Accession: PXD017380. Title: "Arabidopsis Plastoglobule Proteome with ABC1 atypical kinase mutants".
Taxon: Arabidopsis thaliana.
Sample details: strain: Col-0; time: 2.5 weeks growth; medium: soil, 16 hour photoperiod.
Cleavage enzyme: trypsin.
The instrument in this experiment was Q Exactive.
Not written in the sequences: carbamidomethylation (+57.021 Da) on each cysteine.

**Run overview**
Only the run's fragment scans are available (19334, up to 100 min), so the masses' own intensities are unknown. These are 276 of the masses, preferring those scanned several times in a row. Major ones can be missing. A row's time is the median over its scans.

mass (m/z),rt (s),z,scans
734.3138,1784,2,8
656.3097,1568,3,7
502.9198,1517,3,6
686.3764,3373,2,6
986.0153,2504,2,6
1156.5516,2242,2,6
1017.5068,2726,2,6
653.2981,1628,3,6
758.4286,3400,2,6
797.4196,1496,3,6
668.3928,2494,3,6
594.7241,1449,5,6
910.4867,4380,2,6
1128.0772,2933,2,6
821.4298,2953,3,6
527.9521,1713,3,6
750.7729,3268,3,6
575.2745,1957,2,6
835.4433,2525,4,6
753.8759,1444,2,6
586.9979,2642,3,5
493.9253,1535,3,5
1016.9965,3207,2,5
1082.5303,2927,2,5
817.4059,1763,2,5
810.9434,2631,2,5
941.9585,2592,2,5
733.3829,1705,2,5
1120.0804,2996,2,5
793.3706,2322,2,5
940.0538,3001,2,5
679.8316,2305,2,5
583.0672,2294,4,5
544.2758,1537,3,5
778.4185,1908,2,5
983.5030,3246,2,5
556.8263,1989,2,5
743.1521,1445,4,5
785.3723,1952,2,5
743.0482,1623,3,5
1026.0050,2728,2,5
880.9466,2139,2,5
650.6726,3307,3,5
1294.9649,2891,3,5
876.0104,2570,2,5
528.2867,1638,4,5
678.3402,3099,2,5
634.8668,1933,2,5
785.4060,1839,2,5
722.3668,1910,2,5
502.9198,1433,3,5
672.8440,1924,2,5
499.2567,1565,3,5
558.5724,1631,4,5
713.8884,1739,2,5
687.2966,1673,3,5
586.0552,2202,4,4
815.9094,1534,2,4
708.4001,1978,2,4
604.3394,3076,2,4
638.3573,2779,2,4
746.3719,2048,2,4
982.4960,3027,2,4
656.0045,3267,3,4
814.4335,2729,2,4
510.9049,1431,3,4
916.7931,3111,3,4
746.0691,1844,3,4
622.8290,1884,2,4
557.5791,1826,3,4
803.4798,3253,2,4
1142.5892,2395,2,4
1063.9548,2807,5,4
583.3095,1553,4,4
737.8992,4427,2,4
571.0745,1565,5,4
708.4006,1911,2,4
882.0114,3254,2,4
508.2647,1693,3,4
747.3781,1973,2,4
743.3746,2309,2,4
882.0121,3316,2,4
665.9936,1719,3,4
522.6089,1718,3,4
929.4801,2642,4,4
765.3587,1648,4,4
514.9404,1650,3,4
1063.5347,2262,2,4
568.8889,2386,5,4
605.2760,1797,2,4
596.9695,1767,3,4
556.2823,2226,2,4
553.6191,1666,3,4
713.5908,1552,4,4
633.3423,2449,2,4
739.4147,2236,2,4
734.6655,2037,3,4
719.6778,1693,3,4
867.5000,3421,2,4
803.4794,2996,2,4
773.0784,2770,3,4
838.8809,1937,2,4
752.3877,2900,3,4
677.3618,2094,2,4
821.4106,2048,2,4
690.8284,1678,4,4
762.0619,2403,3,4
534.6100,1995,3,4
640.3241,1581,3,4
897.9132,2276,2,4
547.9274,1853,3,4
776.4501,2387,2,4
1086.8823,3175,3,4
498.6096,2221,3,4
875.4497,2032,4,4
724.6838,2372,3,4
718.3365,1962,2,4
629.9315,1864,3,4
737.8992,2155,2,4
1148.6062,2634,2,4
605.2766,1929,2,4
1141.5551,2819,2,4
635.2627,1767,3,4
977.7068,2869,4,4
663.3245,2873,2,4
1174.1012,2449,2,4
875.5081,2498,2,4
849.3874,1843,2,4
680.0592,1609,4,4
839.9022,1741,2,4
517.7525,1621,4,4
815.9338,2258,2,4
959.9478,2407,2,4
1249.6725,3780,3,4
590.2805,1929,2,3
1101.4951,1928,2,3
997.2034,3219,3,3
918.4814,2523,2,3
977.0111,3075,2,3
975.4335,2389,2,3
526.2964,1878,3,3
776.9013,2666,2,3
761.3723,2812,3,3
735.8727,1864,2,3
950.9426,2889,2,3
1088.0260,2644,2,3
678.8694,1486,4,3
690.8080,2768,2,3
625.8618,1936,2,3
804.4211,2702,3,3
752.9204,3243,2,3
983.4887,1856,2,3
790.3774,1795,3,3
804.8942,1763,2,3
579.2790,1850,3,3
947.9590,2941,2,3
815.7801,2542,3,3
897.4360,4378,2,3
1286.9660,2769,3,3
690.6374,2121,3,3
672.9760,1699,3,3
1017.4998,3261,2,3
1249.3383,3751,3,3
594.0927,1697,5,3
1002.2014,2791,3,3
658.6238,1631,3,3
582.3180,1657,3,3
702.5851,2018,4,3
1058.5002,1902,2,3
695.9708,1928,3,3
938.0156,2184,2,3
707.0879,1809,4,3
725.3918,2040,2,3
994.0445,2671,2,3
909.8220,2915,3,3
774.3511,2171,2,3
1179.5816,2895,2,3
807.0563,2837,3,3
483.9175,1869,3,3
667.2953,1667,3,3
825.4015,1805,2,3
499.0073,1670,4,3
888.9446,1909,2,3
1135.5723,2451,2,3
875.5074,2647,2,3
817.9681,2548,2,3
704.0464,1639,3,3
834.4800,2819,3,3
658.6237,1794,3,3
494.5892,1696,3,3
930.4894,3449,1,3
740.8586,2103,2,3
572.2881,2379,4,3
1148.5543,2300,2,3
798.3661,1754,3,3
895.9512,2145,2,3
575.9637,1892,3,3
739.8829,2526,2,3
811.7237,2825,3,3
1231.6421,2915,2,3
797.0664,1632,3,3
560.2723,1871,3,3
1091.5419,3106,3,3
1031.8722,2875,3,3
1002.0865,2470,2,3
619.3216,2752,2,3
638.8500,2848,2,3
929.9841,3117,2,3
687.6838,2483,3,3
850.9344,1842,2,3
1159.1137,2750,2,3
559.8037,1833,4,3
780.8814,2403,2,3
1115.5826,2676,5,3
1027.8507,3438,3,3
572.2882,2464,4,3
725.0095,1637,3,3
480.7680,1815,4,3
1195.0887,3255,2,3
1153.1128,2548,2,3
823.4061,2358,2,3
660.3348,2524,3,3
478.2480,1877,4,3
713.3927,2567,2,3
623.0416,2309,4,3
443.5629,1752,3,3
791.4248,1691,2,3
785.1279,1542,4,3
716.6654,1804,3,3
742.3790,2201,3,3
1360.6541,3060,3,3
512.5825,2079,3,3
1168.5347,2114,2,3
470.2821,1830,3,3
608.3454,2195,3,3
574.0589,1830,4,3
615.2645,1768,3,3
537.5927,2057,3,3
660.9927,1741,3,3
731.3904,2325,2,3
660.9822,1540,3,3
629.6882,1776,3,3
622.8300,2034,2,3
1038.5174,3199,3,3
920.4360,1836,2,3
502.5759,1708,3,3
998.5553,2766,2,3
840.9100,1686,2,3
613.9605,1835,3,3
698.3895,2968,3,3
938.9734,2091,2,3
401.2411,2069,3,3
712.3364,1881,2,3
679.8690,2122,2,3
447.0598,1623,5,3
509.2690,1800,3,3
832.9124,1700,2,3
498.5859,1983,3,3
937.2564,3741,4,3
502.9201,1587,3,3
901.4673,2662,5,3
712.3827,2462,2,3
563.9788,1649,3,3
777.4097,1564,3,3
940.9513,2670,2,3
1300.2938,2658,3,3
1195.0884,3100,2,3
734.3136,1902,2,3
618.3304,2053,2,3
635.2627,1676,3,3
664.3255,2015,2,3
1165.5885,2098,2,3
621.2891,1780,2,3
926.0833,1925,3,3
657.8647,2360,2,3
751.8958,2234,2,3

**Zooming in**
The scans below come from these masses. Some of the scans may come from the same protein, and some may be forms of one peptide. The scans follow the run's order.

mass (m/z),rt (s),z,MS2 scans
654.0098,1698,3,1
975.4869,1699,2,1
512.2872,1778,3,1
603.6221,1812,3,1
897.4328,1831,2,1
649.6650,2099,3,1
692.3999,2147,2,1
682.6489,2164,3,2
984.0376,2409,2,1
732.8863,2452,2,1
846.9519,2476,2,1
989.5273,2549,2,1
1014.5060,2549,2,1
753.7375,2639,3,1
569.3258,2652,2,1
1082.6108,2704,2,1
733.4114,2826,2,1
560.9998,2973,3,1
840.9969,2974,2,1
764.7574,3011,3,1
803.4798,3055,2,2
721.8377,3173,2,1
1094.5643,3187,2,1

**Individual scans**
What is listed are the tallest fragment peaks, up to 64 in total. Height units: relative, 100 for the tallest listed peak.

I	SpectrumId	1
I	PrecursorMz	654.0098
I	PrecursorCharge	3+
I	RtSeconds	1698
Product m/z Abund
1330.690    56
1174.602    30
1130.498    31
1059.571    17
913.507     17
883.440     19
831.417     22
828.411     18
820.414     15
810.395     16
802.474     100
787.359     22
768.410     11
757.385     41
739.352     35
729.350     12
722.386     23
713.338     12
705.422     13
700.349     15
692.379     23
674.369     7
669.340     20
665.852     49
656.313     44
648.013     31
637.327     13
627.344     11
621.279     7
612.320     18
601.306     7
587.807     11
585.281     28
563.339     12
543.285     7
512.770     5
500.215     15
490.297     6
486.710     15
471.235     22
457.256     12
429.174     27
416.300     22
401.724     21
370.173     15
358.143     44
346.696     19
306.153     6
What it could be:
1. QAVM[Oxidation]AIGVDEQPSKETLK | 90%
From: D-3-phosphoglycerate dehydrogenase 3, chloroplastic (PGDH3, Q9LT69)
Fragment annotation: 429.174 b4-NH3, 457.256 y8-NH3++, 490.297 y4, 500.215 b5-NH3, 587.807 y10++, 612.320 b6-H2O, 637.327 y11++, 648.013 prec-H2O+++, 665.852 y12++, 669.340 b7-H2O, 705.422 y6, 722.386 y13++, 768.410 b8-H2O, 802.474 y7, 831.417 y15++, 883.440 b9-H2O, 913.507 y8-NH3, 1059.571 y9, 1174.602 y10, 1330.690 y12

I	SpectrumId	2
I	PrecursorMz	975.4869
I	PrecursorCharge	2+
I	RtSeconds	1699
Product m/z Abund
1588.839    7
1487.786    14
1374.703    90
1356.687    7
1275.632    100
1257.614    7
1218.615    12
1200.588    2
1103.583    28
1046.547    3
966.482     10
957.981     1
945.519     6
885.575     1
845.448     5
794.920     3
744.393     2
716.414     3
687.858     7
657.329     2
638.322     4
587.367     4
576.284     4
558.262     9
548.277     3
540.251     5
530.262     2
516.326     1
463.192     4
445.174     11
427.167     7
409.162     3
What it could be:
1. EMTTIVGDGTTQEAVNKR | 99%
From: Chaperonin 60 subunit beta 2, chloroplastic (CPN60B2, Q9LJE4)
Fragment annotation: 445.174 b4-H2O, 463.192 b4, 516.326 y4, 548.277 a5, 558.262 b5-H2O, 576.284 b5, 587.367 y5, 638.322 y12++, 657.329 b6-H2O, 687.858 y13++, 716.414 y6, 744.393 y14++, 794.920 y15++, 845.448 y16++, 945.519 y8, 966.482 prec-H2O++, 1046.547 y9, 1103.583 y10, 1200.588 y11-H2O, 1218.615 y11, 1257.614 y12-H2O, 1275.632 y12, 1356.687 y13-H2O, 1374.703 y13, 1487.786 y14, 1588.839 y15

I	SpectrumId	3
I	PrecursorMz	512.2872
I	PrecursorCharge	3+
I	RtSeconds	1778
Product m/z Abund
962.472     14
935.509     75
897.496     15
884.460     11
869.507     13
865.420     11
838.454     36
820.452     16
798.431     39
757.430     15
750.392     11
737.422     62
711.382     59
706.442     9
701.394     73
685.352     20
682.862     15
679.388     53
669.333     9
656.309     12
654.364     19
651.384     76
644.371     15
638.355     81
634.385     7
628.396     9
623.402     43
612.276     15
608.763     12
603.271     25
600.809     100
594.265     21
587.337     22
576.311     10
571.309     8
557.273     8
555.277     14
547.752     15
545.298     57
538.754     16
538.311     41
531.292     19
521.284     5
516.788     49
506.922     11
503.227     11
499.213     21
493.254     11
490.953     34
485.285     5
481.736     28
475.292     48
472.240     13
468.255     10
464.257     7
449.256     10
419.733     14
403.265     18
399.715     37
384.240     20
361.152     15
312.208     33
What it could be:
1. LNRPGIM[Oxidation]VYGGTIK | 99%
From: Dihydroxy-acid dehydratase, chloroplastic (DHAD, Q9LIR4)
Fragment annotation: 384.240 b3, 399.715 b7++, 449.256 b8++, 464.257 b4-NH3, 475.292 y5, 490.953 prec-CH4SO+++, 521.284 b5-NH3, 538.311 b5, 576.311 y11++, 623.402 a6, 638.355 y6, 651.384 b6, 654.364 y12++, 679.388 y13-CH4SO++, 711.382 y13++, 737.422 y7, 798.431 b7, 869.507 a8, 884.460 y8, 897.496 b8

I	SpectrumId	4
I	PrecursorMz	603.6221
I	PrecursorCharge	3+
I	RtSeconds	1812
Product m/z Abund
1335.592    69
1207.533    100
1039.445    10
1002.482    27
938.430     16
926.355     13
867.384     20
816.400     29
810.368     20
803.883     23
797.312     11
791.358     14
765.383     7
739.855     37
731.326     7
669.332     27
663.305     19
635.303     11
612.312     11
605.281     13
What it could be:
1. TTGAPQNHWFGPAGDPR | 90%
From: Delta-1-pyrroline-5-carboxylate dehydrogenase 12A1, mitochondrial (ALDH12A1, Q8VZC3)
Fragment annotation: 612.312 y6, 663.305 PQNHW internal, 669.332 y7, 739.855 y13++, 803.883 y15++, 810.368 PQNHWF internal, 816.400 y8, 1002.482 y9

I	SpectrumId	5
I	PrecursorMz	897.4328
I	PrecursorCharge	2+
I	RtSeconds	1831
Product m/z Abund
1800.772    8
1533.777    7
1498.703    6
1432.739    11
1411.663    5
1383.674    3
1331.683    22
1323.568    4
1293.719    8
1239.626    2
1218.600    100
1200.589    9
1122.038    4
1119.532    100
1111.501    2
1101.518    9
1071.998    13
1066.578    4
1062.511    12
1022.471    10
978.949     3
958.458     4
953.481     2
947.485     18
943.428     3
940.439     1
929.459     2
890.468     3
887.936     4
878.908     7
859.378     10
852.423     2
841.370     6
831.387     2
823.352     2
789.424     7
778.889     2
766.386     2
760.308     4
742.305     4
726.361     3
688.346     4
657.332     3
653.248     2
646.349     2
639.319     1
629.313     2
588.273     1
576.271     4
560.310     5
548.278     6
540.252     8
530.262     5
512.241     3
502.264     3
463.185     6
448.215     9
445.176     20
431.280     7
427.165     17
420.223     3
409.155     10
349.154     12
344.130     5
Compared with scan 2, the neutral mass is about 156.11 Da lighter. Shared peaks include that scan's b4 and b5. Shifted by that mass: that scan's y6 to 560.310 (y5 here), y8 to 789.424 (y7 here), y10 to 947.485 (y9 here), y11 to 1062.511 (y10 here), y12 to 1119.532 (y11 here).
What it could be:
1. EMTTIVGDGTTQEAVNK | 99%
From: Chaperonin 60 subunit beta 2, chloroplastic (CPN60B2, Q9LJE4)
Fragment annotation: 344.130 b3-H2O, 445.176 b4-H2O, 463.185 b4, 548.278 a5, 560.310 y5, 576.271 b5, 657.332 b6-H2O, 789.424 y7, 890.468 y8, 929.459 y9-H2O, 947.485 y9, 1062.511 y10, 1101.518 y11-H2O, 1119.532 y11, 1200.589 y12-H2O, 1218.600 y12, 1331.683 y13, 1432.739 y14, 1533.777 y15

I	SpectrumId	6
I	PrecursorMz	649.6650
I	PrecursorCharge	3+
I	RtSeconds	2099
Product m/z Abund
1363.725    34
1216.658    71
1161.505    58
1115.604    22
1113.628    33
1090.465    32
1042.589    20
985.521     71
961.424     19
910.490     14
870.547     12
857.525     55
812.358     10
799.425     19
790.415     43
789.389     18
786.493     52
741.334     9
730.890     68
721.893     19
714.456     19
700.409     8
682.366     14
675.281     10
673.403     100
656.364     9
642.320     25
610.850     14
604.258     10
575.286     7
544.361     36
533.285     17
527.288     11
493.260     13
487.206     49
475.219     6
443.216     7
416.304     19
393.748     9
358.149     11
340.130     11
What it could be:
1. YWHPFTEEAIEQIKR | 99%
From: Ferrochelatase-2, chloroplastic (FC2, O04921)
Fragment annotation: 393.748 y6++, 416.304 y3, 443.216 EEAI internal, 475.219 PFTE internal, 487.206 b3, 533.285 y13+++, 544.361 y4, 673.403 y5, 682.366 y11++, 721.893 y12-H2O++, 730.890 y12++, 786.493 y6, 790.415 y13-H2O++, 799.425 y13++, 857.525 y7, 961.424 b7, 1090.465 b8, 1115.604 y9, 1161.505 b9, 1216.658 y10, 1363.725 y11

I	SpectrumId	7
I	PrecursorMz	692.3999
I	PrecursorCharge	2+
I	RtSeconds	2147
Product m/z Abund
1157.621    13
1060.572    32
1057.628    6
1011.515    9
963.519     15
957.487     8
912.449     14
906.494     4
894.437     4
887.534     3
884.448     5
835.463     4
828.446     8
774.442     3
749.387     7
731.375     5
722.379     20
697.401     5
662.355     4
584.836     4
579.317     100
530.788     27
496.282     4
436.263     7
What it could be:
1. LLPPGALPESYVK | 99%
From: Uncharacterized protein T8L23.23 (T8L23.23, Q9FVS7)
Fragment annotation: 496.282 y4, 530.788 y10++, 579.317 y11++, 722.379 y6, 835.463 y7, 906.494 y8, 963.519 y9, 1060.572 y10, 1157.621 y11

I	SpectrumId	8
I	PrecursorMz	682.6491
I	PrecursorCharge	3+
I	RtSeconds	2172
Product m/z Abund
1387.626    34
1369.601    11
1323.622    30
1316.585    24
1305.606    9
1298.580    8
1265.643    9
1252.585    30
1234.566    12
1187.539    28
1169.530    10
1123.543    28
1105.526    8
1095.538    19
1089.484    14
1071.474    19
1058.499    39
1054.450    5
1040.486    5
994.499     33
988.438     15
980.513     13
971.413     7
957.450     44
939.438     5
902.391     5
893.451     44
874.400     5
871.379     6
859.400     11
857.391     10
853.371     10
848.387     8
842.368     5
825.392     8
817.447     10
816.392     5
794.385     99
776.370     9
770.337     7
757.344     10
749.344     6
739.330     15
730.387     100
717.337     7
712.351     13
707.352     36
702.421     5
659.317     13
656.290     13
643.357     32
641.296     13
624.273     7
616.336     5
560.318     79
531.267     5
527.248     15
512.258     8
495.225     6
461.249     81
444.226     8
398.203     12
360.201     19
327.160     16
What it could be:
1. AFNPTQAEETYSM[Oxidation]VTANR | 99%
From: Photosystem II D2 protein (psbD, P56761)
Fragment annotation: 360.201 y3, 398.203 PTQA internal, 444.226 y4-NH3, 461.249 y4, 527.248 PTQAE internal, 560.318 y5, 643.357 y6-CH4SO, 656.290 PTQAEE internal, 659.317 b6, 707.352 y6, 712.351 b7-H2O, 730.387 y7-CH4SO, 749.344 y13-H2O++, 776.370 y7-H2O, 794.385 y7, 825.392 y15-CH4SO++, 842.368 b8-NH3, 848.387 y15-H2O++, 857.391 y15++, 859.400 b8, 893.451 y8-CH4SO, 939.438 y8-H2O, 957.450 y8, 971.413 b9-NH3, 988.438 b9, 994.499 y9-CH4SO, 1040.486 y9-H2O, 1058.499 y9, 1071.474 b10-H2O, 1089.484 b10, 1123.543 y10-CH4SO, 1169.530 y10-H2O, 1187.539 y10, 1252.585 y11-CH4SO, 1298.580 y11-H2O, 1316.585 y11, 1323.622 y12-CH4SO, 1369.601 y12-H2O, 1387.626 y12

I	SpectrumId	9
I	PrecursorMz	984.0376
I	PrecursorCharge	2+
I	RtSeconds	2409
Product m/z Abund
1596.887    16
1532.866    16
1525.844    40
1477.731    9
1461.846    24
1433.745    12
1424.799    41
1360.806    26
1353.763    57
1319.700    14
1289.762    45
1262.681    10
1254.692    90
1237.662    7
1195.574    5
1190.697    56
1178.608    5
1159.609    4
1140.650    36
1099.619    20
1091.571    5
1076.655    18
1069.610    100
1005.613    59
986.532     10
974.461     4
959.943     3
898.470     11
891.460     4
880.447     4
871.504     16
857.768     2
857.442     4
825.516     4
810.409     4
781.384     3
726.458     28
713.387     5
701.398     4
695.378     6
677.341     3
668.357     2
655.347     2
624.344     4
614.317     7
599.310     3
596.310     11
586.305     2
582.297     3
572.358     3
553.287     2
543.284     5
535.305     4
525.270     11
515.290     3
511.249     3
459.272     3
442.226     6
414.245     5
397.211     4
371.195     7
What it could be:
1. GELAATAVNAPM[Oxidation]VPLEVLR | 99%
From: D-3-phosphoglycerate dehydrogenase 3, chloroplastic (PGDH3, Q9LT69)
Fragment annotation: 371.195 b4, 442.226 b5, 525.270 b6-H2O, 535.305 y9++, 543.284 b6, 596.310 b7-H2O, 614.317 b7, 695.378 b8-H2O, 713.387 b8, 726.458 y6, 810.409 b9-NH3, 825.516 y7, 880.447 b10-H2O, 898.470 b10, 1005.613 y9-CH4SO, 1069.610 y9, 1076.655 y10-CH4SO, 1140.650 y10, 1190.697 y11-CH4SO, 1237.662 y11-NH3, 1254.692 y11, 1289.762 y12-CH4SO, 1353.763 y12, 1360.806 y13-CH4SO, 1424.799 y13, 1433.745 b15-H2O, 1461.846 y14-CH4SO, 1525.844 y14, 1596.887 y15

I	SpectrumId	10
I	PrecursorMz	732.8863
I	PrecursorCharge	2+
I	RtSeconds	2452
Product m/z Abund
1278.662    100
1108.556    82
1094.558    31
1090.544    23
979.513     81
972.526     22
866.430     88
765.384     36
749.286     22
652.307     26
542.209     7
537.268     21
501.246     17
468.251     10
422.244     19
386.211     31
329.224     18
What it could be:
1. SVGLELTLDDFQK | 99%
From: Dihydroxy-acid dehydratase, chloroplastic (DHAD, Q9LIR4)
Fragment annotation: 422.244 y3, 468.251 b5-H2O, 537.268 y4, 765.384 y6, 866.430 y7, 979.513 y8, 1090.544 y9-H2O, 1108.556 y9, 1278.662 y11

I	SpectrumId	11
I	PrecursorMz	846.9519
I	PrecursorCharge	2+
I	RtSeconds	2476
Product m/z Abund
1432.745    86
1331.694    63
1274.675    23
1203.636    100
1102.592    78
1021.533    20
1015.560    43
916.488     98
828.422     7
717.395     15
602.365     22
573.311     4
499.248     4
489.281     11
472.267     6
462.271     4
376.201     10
What it could be:
1. FLTGATSVAQDLLNSR | 99%
From: Protein TRIGALACTOSYLDIACYLGLYCEROL 4, chloroplastic (TGD4, Q9M903)
Fragment annotation: 489.281 y4, 573.311 b6-H2O, 602.365 y5, 717.395 y6, 828.422 y7-NH3, 916.488 y8, 1015.560 y9, 1102.592 y10, 1203.636 y11, 1274.675 y12, 1331.694 y13, 1432.745 y14

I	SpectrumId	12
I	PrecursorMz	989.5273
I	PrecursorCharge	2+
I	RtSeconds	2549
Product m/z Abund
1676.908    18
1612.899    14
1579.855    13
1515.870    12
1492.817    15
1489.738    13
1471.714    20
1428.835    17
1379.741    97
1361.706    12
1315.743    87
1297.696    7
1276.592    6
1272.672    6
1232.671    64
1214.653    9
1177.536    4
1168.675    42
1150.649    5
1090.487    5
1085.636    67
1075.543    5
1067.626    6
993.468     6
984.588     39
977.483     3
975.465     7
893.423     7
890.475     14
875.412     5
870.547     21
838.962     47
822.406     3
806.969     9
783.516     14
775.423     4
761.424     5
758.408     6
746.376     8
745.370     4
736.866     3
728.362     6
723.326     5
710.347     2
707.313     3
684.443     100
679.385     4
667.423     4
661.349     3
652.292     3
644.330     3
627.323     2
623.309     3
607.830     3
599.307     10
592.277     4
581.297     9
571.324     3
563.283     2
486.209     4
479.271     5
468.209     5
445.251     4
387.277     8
What it could be:
1. SVDPSLFM[Oxidation]TNSVPSLLVR | 99%
From: Magnesium transporter MRS2-11, chloroplastic (MRS2-11, Q058N4)
Fragment annotation: 387.277 y3, 468.209 b5-H2O, 581.297 b6-H2O, 599.307 b6, 607.830 y11-H2O++, 667.423 y6-NH3, 684.443 y6, 728.362 b7-H2O, 746.376 b7, 783.516 y7, 838.962 y15++, 870.547 y8, 875.412 b8-H2O, 893.423 b8, 984.588 y9, 1067.626 y10-H2O, 1085.636 y10, 1090.487 b10-H2O, 1168.675 y11-CH4SO, 1177.536 b11-H2O, 1214.653 y11-H2O, 1232.671 y11, 1276.592 b12-H2O, 1315.743 y12-CH4SO, 1379.741 y12, 1428.835 y13-CH4SO, 1492.817 y13, 1579.855 y14, 1676.908 y15

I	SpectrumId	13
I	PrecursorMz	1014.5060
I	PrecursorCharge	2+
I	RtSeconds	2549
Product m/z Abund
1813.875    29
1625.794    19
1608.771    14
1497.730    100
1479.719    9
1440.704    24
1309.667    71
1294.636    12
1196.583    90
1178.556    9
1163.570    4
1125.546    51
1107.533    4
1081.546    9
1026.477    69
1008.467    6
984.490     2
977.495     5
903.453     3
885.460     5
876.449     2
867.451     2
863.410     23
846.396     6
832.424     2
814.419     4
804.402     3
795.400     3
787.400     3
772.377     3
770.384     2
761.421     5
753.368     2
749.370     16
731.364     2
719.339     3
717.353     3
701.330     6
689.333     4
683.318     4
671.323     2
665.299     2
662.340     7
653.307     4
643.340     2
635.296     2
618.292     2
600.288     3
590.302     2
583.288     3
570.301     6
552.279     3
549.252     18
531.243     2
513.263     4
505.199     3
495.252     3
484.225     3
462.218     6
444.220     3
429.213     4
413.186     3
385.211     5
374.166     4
What it could be:
1. TISTQGMLAVYNSLSEEGK | 99%
From: Ketol-acid reductoisomerase, chloroplastic (At3g58610, Q05758)
Fragment annotation: 374.166 STQG internal, 385.211 b4-H2O, 462.218 y4, 513.263 b5-H2O, 531.243 y5-H2O, 549.252 y5, 662.340 y6, 701.330 b7-H2O, 719.339 b7, 731.364 y7-H2O, 749.370 y7, 804.402 y15-H2O++, 814.419 b8-H2O, 832.424 b8, 846.396 y8-NH3, 863.410 y8, 885.460 b9-H2O, 903.453 b9, 1008.467 y9-H2O, 1026.477 y9, 1107.533 y10-H2O, 1125.546 y10, 1178.556 y11-H2O, 1196.583 y11, 1309.667 y12, 1440.704 y13, 1479.719 y14-H2O, 1497.730 y14, 1608.771 y15-NH3, 1625.794 y15, 1813.875 y17

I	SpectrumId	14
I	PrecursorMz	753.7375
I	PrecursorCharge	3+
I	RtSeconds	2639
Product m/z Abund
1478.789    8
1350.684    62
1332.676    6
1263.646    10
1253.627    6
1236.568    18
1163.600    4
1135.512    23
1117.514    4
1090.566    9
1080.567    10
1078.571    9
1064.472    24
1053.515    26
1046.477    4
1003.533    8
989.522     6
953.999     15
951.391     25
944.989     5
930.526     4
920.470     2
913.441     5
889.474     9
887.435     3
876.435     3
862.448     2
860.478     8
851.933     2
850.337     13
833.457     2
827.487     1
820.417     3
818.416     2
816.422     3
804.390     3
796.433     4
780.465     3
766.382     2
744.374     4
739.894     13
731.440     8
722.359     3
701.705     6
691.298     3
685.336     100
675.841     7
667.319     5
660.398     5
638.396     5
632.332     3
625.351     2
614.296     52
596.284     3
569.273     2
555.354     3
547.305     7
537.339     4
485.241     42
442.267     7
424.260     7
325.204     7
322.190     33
What it could be:
1. VGPVEWLKPYTEEAITELGK | 99%
From: Ferrochelatase-2, chloroplastic (FC2, O04921)
Fragment annotation: 322.190 y6-NH3++, 547.305 y5, 660.398 y6, 675.841 y12++, 691.298 PYTEEA internal, 701.705 y18+++, 731.440 y7, 739.894 y13++, 796.433 y14++, 860.478 y8, 889.474 y15++, 944.989 y16-H2O++, 953.999 y16++, 989.522 y9, 1003.533 y17++, 1080.567 y19++, 1090.566 y10, 1253.627 y11, 1332.676 y12-H2O, 1350.684 y12, 1478.789 y13

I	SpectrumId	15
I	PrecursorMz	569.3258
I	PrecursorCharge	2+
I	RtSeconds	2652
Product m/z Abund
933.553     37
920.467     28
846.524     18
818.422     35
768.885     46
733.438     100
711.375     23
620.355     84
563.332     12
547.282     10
What it could be:
1. GFSILGFIQR | 99%
From: Aspartate aminotransferase (AT9943_LOCUS19581, A0A7G2FAU0)
Fragment annotation: 563.332 y4, 620.355 y5, 733.438 y6, 846.524 y7, 933.553 y8

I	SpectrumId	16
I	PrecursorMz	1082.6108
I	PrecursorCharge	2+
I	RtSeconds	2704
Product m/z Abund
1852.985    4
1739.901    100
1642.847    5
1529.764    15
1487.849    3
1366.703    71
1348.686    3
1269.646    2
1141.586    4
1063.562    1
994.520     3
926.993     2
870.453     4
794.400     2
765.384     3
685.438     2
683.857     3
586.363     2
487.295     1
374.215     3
What it could be:
1. LVVLPLYPQFSISTSGSSLR | 90%
From: Ferrochelatase-2, chloroplastic (FC2, O04921)
Fragment annotation: 487.295 LPLY internal, 683.857 y13++, 765.384 y14++, 794.400 y8, 870.453 y16++, 926.993 y17++, 994.520 y10, 1141.586 y11, 1269.646 y12, 1348.686 y13-H2O, 1366.703 y13, 1529.764 y14, 1642.847 y15, 1739.901 y16, 1852.985 y17

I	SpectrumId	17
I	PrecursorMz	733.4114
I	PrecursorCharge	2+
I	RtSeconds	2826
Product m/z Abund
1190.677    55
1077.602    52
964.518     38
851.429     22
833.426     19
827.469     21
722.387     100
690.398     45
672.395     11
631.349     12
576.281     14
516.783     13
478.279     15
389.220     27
What it could be:
1. FQILLEPFLW[Dioxidation]K | 80%
From: Protoporphyrinogen oxidase 2, chloroplastic/mitochondrial (PPOX2, Q8S9J1), if the peptide is right
Fragment annotation: 389.220 b3, 576.281 PFLW[Dioxidation] internal, 722.387 y5, 833.426 y6-H2O, 851.429 y6, 964.518 y7, 1077.602 y8, 1190.677 y9

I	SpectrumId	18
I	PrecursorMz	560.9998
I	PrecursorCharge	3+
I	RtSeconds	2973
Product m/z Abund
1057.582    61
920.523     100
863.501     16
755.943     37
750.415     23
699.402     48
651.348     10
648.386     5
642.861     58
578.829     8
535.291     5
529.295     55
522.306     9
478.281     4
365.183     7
What it could be:
1. GILLGAVHGIVESLFR | 99%
From: Ketol-acid reductoisomerase, chloroplastic (At3g58610, Q05758)
Fragment annotation: 522.306 y4, 529.295 y9++, 578.829 y10++, 642.861 y12++, 651.348 y5, 699.402 y13++, 750.415 y6, 755.943 y14++, 863.501 y7, 920.523 y8, 1057.582 y9

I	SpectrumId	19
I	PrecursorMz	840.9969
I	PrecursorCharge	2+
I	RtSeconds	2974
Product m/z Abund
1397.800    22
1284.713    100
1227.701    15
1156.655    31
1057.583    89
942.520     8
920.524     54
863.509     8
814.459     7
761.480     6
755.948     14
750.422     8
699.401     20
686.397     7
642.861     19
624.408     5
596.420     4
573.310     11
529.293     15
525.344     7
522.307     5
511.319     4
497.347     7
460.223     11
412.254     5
The same neutral mass as scan 18, at another charge and at about the same time. The peaks in common include scan 18's y6, y7, y8, y9, y9++, y12++, y13++ and y14++.
What it could be:
1. GILLGAVHGIVESLFR | 99%
From: Ketol-acid reductoisomerase, chloroplastic (At3g58610, Q05758)
Fragment annotation: 497.347 a6, 522.307 y4, 525.344 b6, 529.293 y9++, 596.420 a7, 624.408 b7, 642.861 y12++, 699.401 y13++, 750.422 y6, 755.948 y14++, 761.480 b8, 863.509 y7, 920.524 y8, 1057.583 y9, 1156.655 y10, 1227.701 y11, 1284.713 y12, 1397.800 y13

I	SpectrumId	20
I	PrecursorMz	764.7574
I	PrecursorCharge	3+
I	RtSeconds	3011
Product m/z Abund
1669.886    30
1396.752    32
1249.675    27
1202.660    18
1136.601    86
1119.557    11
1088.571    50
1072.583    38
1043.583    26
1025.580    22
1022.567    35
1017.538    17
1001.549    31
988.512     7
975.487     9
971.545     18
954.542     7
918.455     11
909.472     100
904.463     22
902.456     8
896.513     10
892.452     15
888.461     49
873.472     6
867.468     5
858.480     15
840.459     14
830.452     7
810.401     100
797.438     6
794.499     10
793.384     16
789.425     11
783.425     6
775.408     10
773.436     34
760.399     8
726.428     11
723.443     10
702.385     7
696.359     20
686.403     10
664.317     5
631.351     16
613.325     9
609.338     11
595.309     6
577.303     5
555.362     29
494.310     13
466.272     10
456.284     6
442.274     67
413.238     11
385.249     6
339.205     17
What it could be:
1. GIIEPISSVFINLVNSDYIAK | 99%
From: D-3-phosphoglycerate dehydrogenase 3, chloroplastic (PGDH3, Q9LT69)
Fragment annotation: 385.249 a4, 413.238 b4, 631.351 PISSVF internal, 696.359 y6, 783.425 y14-NH3++, 793.384 y7-NH3, 797.438 b8, 810.401 y7, 892.452 y8-NH3, 896.513 b9, 909.472 y8, 1025.580 b10-H2O, 1043.583 b10, 1136.601 y10, 1249.675 y11, 1396.752 y12, 1669.886 y15
Likely co-fragmented peptide: SVYEPLQTGLIAIDSM[Oxidation]IPIGR, charge 3, m/z 763.75; its peaks: 555.362 y5, 904.463 y8, 918.455 b8, 975.487 b9, 1017.538 y9, 1088.571 b10

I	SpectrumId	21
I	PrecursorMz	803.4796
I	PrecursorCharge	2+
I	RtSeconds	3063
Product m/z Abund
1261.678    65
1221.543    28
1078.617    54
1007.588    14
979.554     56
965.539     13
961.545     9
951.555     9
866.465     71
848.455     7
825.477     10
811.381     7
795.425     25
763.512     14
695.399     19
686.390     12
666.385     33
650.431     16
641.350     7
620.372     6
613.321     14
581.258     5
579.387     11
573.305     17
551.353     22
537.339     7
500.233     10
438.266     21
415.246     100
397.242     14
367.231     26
What it could be:
1. VLPGVIALDEAIPVTV | 90%
From: Phosphoglycerate kinase 1, chloroplastic (PGK1, Q9LD57)
Fragment annotation: 367.231 b4, 397.242 y4-H2O, 551.353 PGVIAL internal, 579.387 b6, 650.431 b7, 763.512 b8, 1007.588 b10, 1078.617 b11

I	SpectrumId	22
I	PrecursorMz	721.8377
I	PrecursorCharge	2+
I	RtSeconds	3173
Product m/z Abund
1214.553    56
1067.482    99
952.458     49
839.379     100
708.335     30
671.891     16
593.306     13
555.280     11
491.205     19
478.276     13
What it could be:
1. DLFDIMDDW[Trp->Kynurenin]LR | 85%
From: Photosystem II D2 protein (psbD, P56761)
Fragment annotation: 478.276 y3, 491.205 b4, 593.306 y4, 708.335 y5, 839.379 y6, 952.458 y7, 1067.482 y8, 1214.553 y9

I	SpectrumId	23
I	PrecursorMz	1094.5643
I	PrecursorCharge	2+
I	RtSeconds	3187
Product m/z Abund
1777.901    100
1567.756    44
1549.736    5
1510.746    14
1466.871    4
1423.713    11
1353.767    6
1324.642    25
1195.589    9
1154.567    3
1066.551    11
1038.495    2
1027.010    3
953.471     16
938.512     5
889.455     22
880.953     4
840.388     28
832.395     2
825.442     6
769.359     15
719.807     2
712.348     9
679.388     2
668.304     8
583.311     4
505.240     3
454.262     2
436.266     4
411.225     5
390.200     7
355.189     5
What it could be:
1. [Gln->pyro-Glu]-QSLVPLGSVEELLATYDSQR | 99%
From: Ferrochelatase-2, chloroplastic (FC2, O04921)
Fragment annotation: 411.225 b4, 505.240 y4, 583.311 PLGSVE internal, 668.304 y5, 769.359 y6, 840.388 y7, 880.953 y16-NH3++, 889.455 y16++, 953.471 y8, 1066.551 y9, 1195.589 y10, 1324.642 y11, 1423.713 y12, 1510.746 y13, 1549.736 y14-H2O, 1567.756 y14, 1777.901 y16

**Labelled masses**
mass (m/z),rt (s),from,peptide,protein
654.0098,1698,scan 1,QAVM[Oxidation]AIGVDEQPSKETLK,PGDH3
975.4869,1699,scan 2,EMTTIVGDGTTQEAVNKR,CPN60B2
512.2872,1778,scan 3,LNRPGIM[Oxidation]VYGGTIK,DHAD
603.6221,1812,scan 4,TTGAPQNHWFGPAGDPR,ALDH12A1
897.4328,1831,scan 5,EMTTIVGDGTTQEAVNK,CPN60B2
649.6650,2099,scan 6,YWHPFTEEAIEQIKR,FC2
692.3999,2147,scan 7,LLPPGALPESYVK,T8L23.23
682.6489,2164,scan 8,AFNPTQAEETYSM[Oxidation]VTANR,psbD
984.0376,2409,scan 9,GELAATAVNAPM[Oxidation]VPLEVLR,PGDH3
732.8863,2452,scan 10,SVGLELTLDDFQK,DHAD
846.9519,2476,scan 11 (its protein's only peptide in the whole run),FLTGATSVAQDLLNSR,TGD4 (rests on one peptide)
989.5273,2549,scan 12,SVDPSLFM[Oxidation]TNSVPSLLVR,MRS2-11
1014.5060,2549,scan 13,TISTQGMLAVYNSLSEEGK,At3g58610
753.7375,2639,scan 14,VGPVEWLKPYTEEAITELGK,FC2
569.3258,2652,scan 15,GFSILGFIQR,Aspartate aminotransferase (A0A7G2FAU0)
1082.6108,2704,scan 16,LVVLPLYPQFSISTSGSSLR,FC2
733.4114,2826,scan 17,FQILLEPFLW[Dioxidation]K (uncertain),"PPOX2, if the peptide is right"
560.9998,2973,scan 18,GILLGAVHGIVESLFR,At3g58610
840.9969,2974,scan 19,GILLGAVHGIVESLFR,At3g58610
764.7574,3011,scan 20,GIIEPISSVFINLVNSDYIAK,PGDH3
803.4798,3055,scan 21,VLPGVIALDEAIPVTV,PGK1
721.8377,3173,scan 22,DLFDIMDDW[Trp->Kynurenin]LR,psbD
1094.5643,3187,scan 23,[Gln->pyro-Glu]-QSLVPLGSVEELLATYDSQR,FC2

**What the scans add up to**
- Scans 1, 9 and 20: 3 peptides of D-3-phosphoglycerate dehydrogenase 3, chloroplastic (PGDH3, Q9LT69). These scans cover residues 350-368, 422-442 and 555-572 of its 588 residues.
- Scans 2 and 5: 2 peptides of Chaperonin 60 subunit beta 2, chloroplastic (CPN60B2, Q9LJE4). These scans cover residues 378-395 of its 596 residues.
- Scans 3 and 10: 2 peptides of Dihydroxy-acid dehydratase, chloroplastic (DHAD, Q9LIR4). These scans cover residues 187-200 and 334-346 of its 608 residues.
- Scans 6, 14, 16 and 23: 4 peptides of Ferrochelatase-2, chloroplastic (FC2, O04921). These scans cover residues 199-213, 219-238, 341-360 and 439-458 of its 512 residues.
- Scans 8 and 22: 2 peptides of Photosystem II D2 protein (psbD, P56761). These scans cover residues 14-24 and 235-252 of its 353 residues.
- Scans 13, 18 and 19: 2 peptides of Ketol-acid reductoisomerase, chloroplastic (At3g58610, Q05758). These scans cover residues 315-330 and 357-375 of its 591 residues.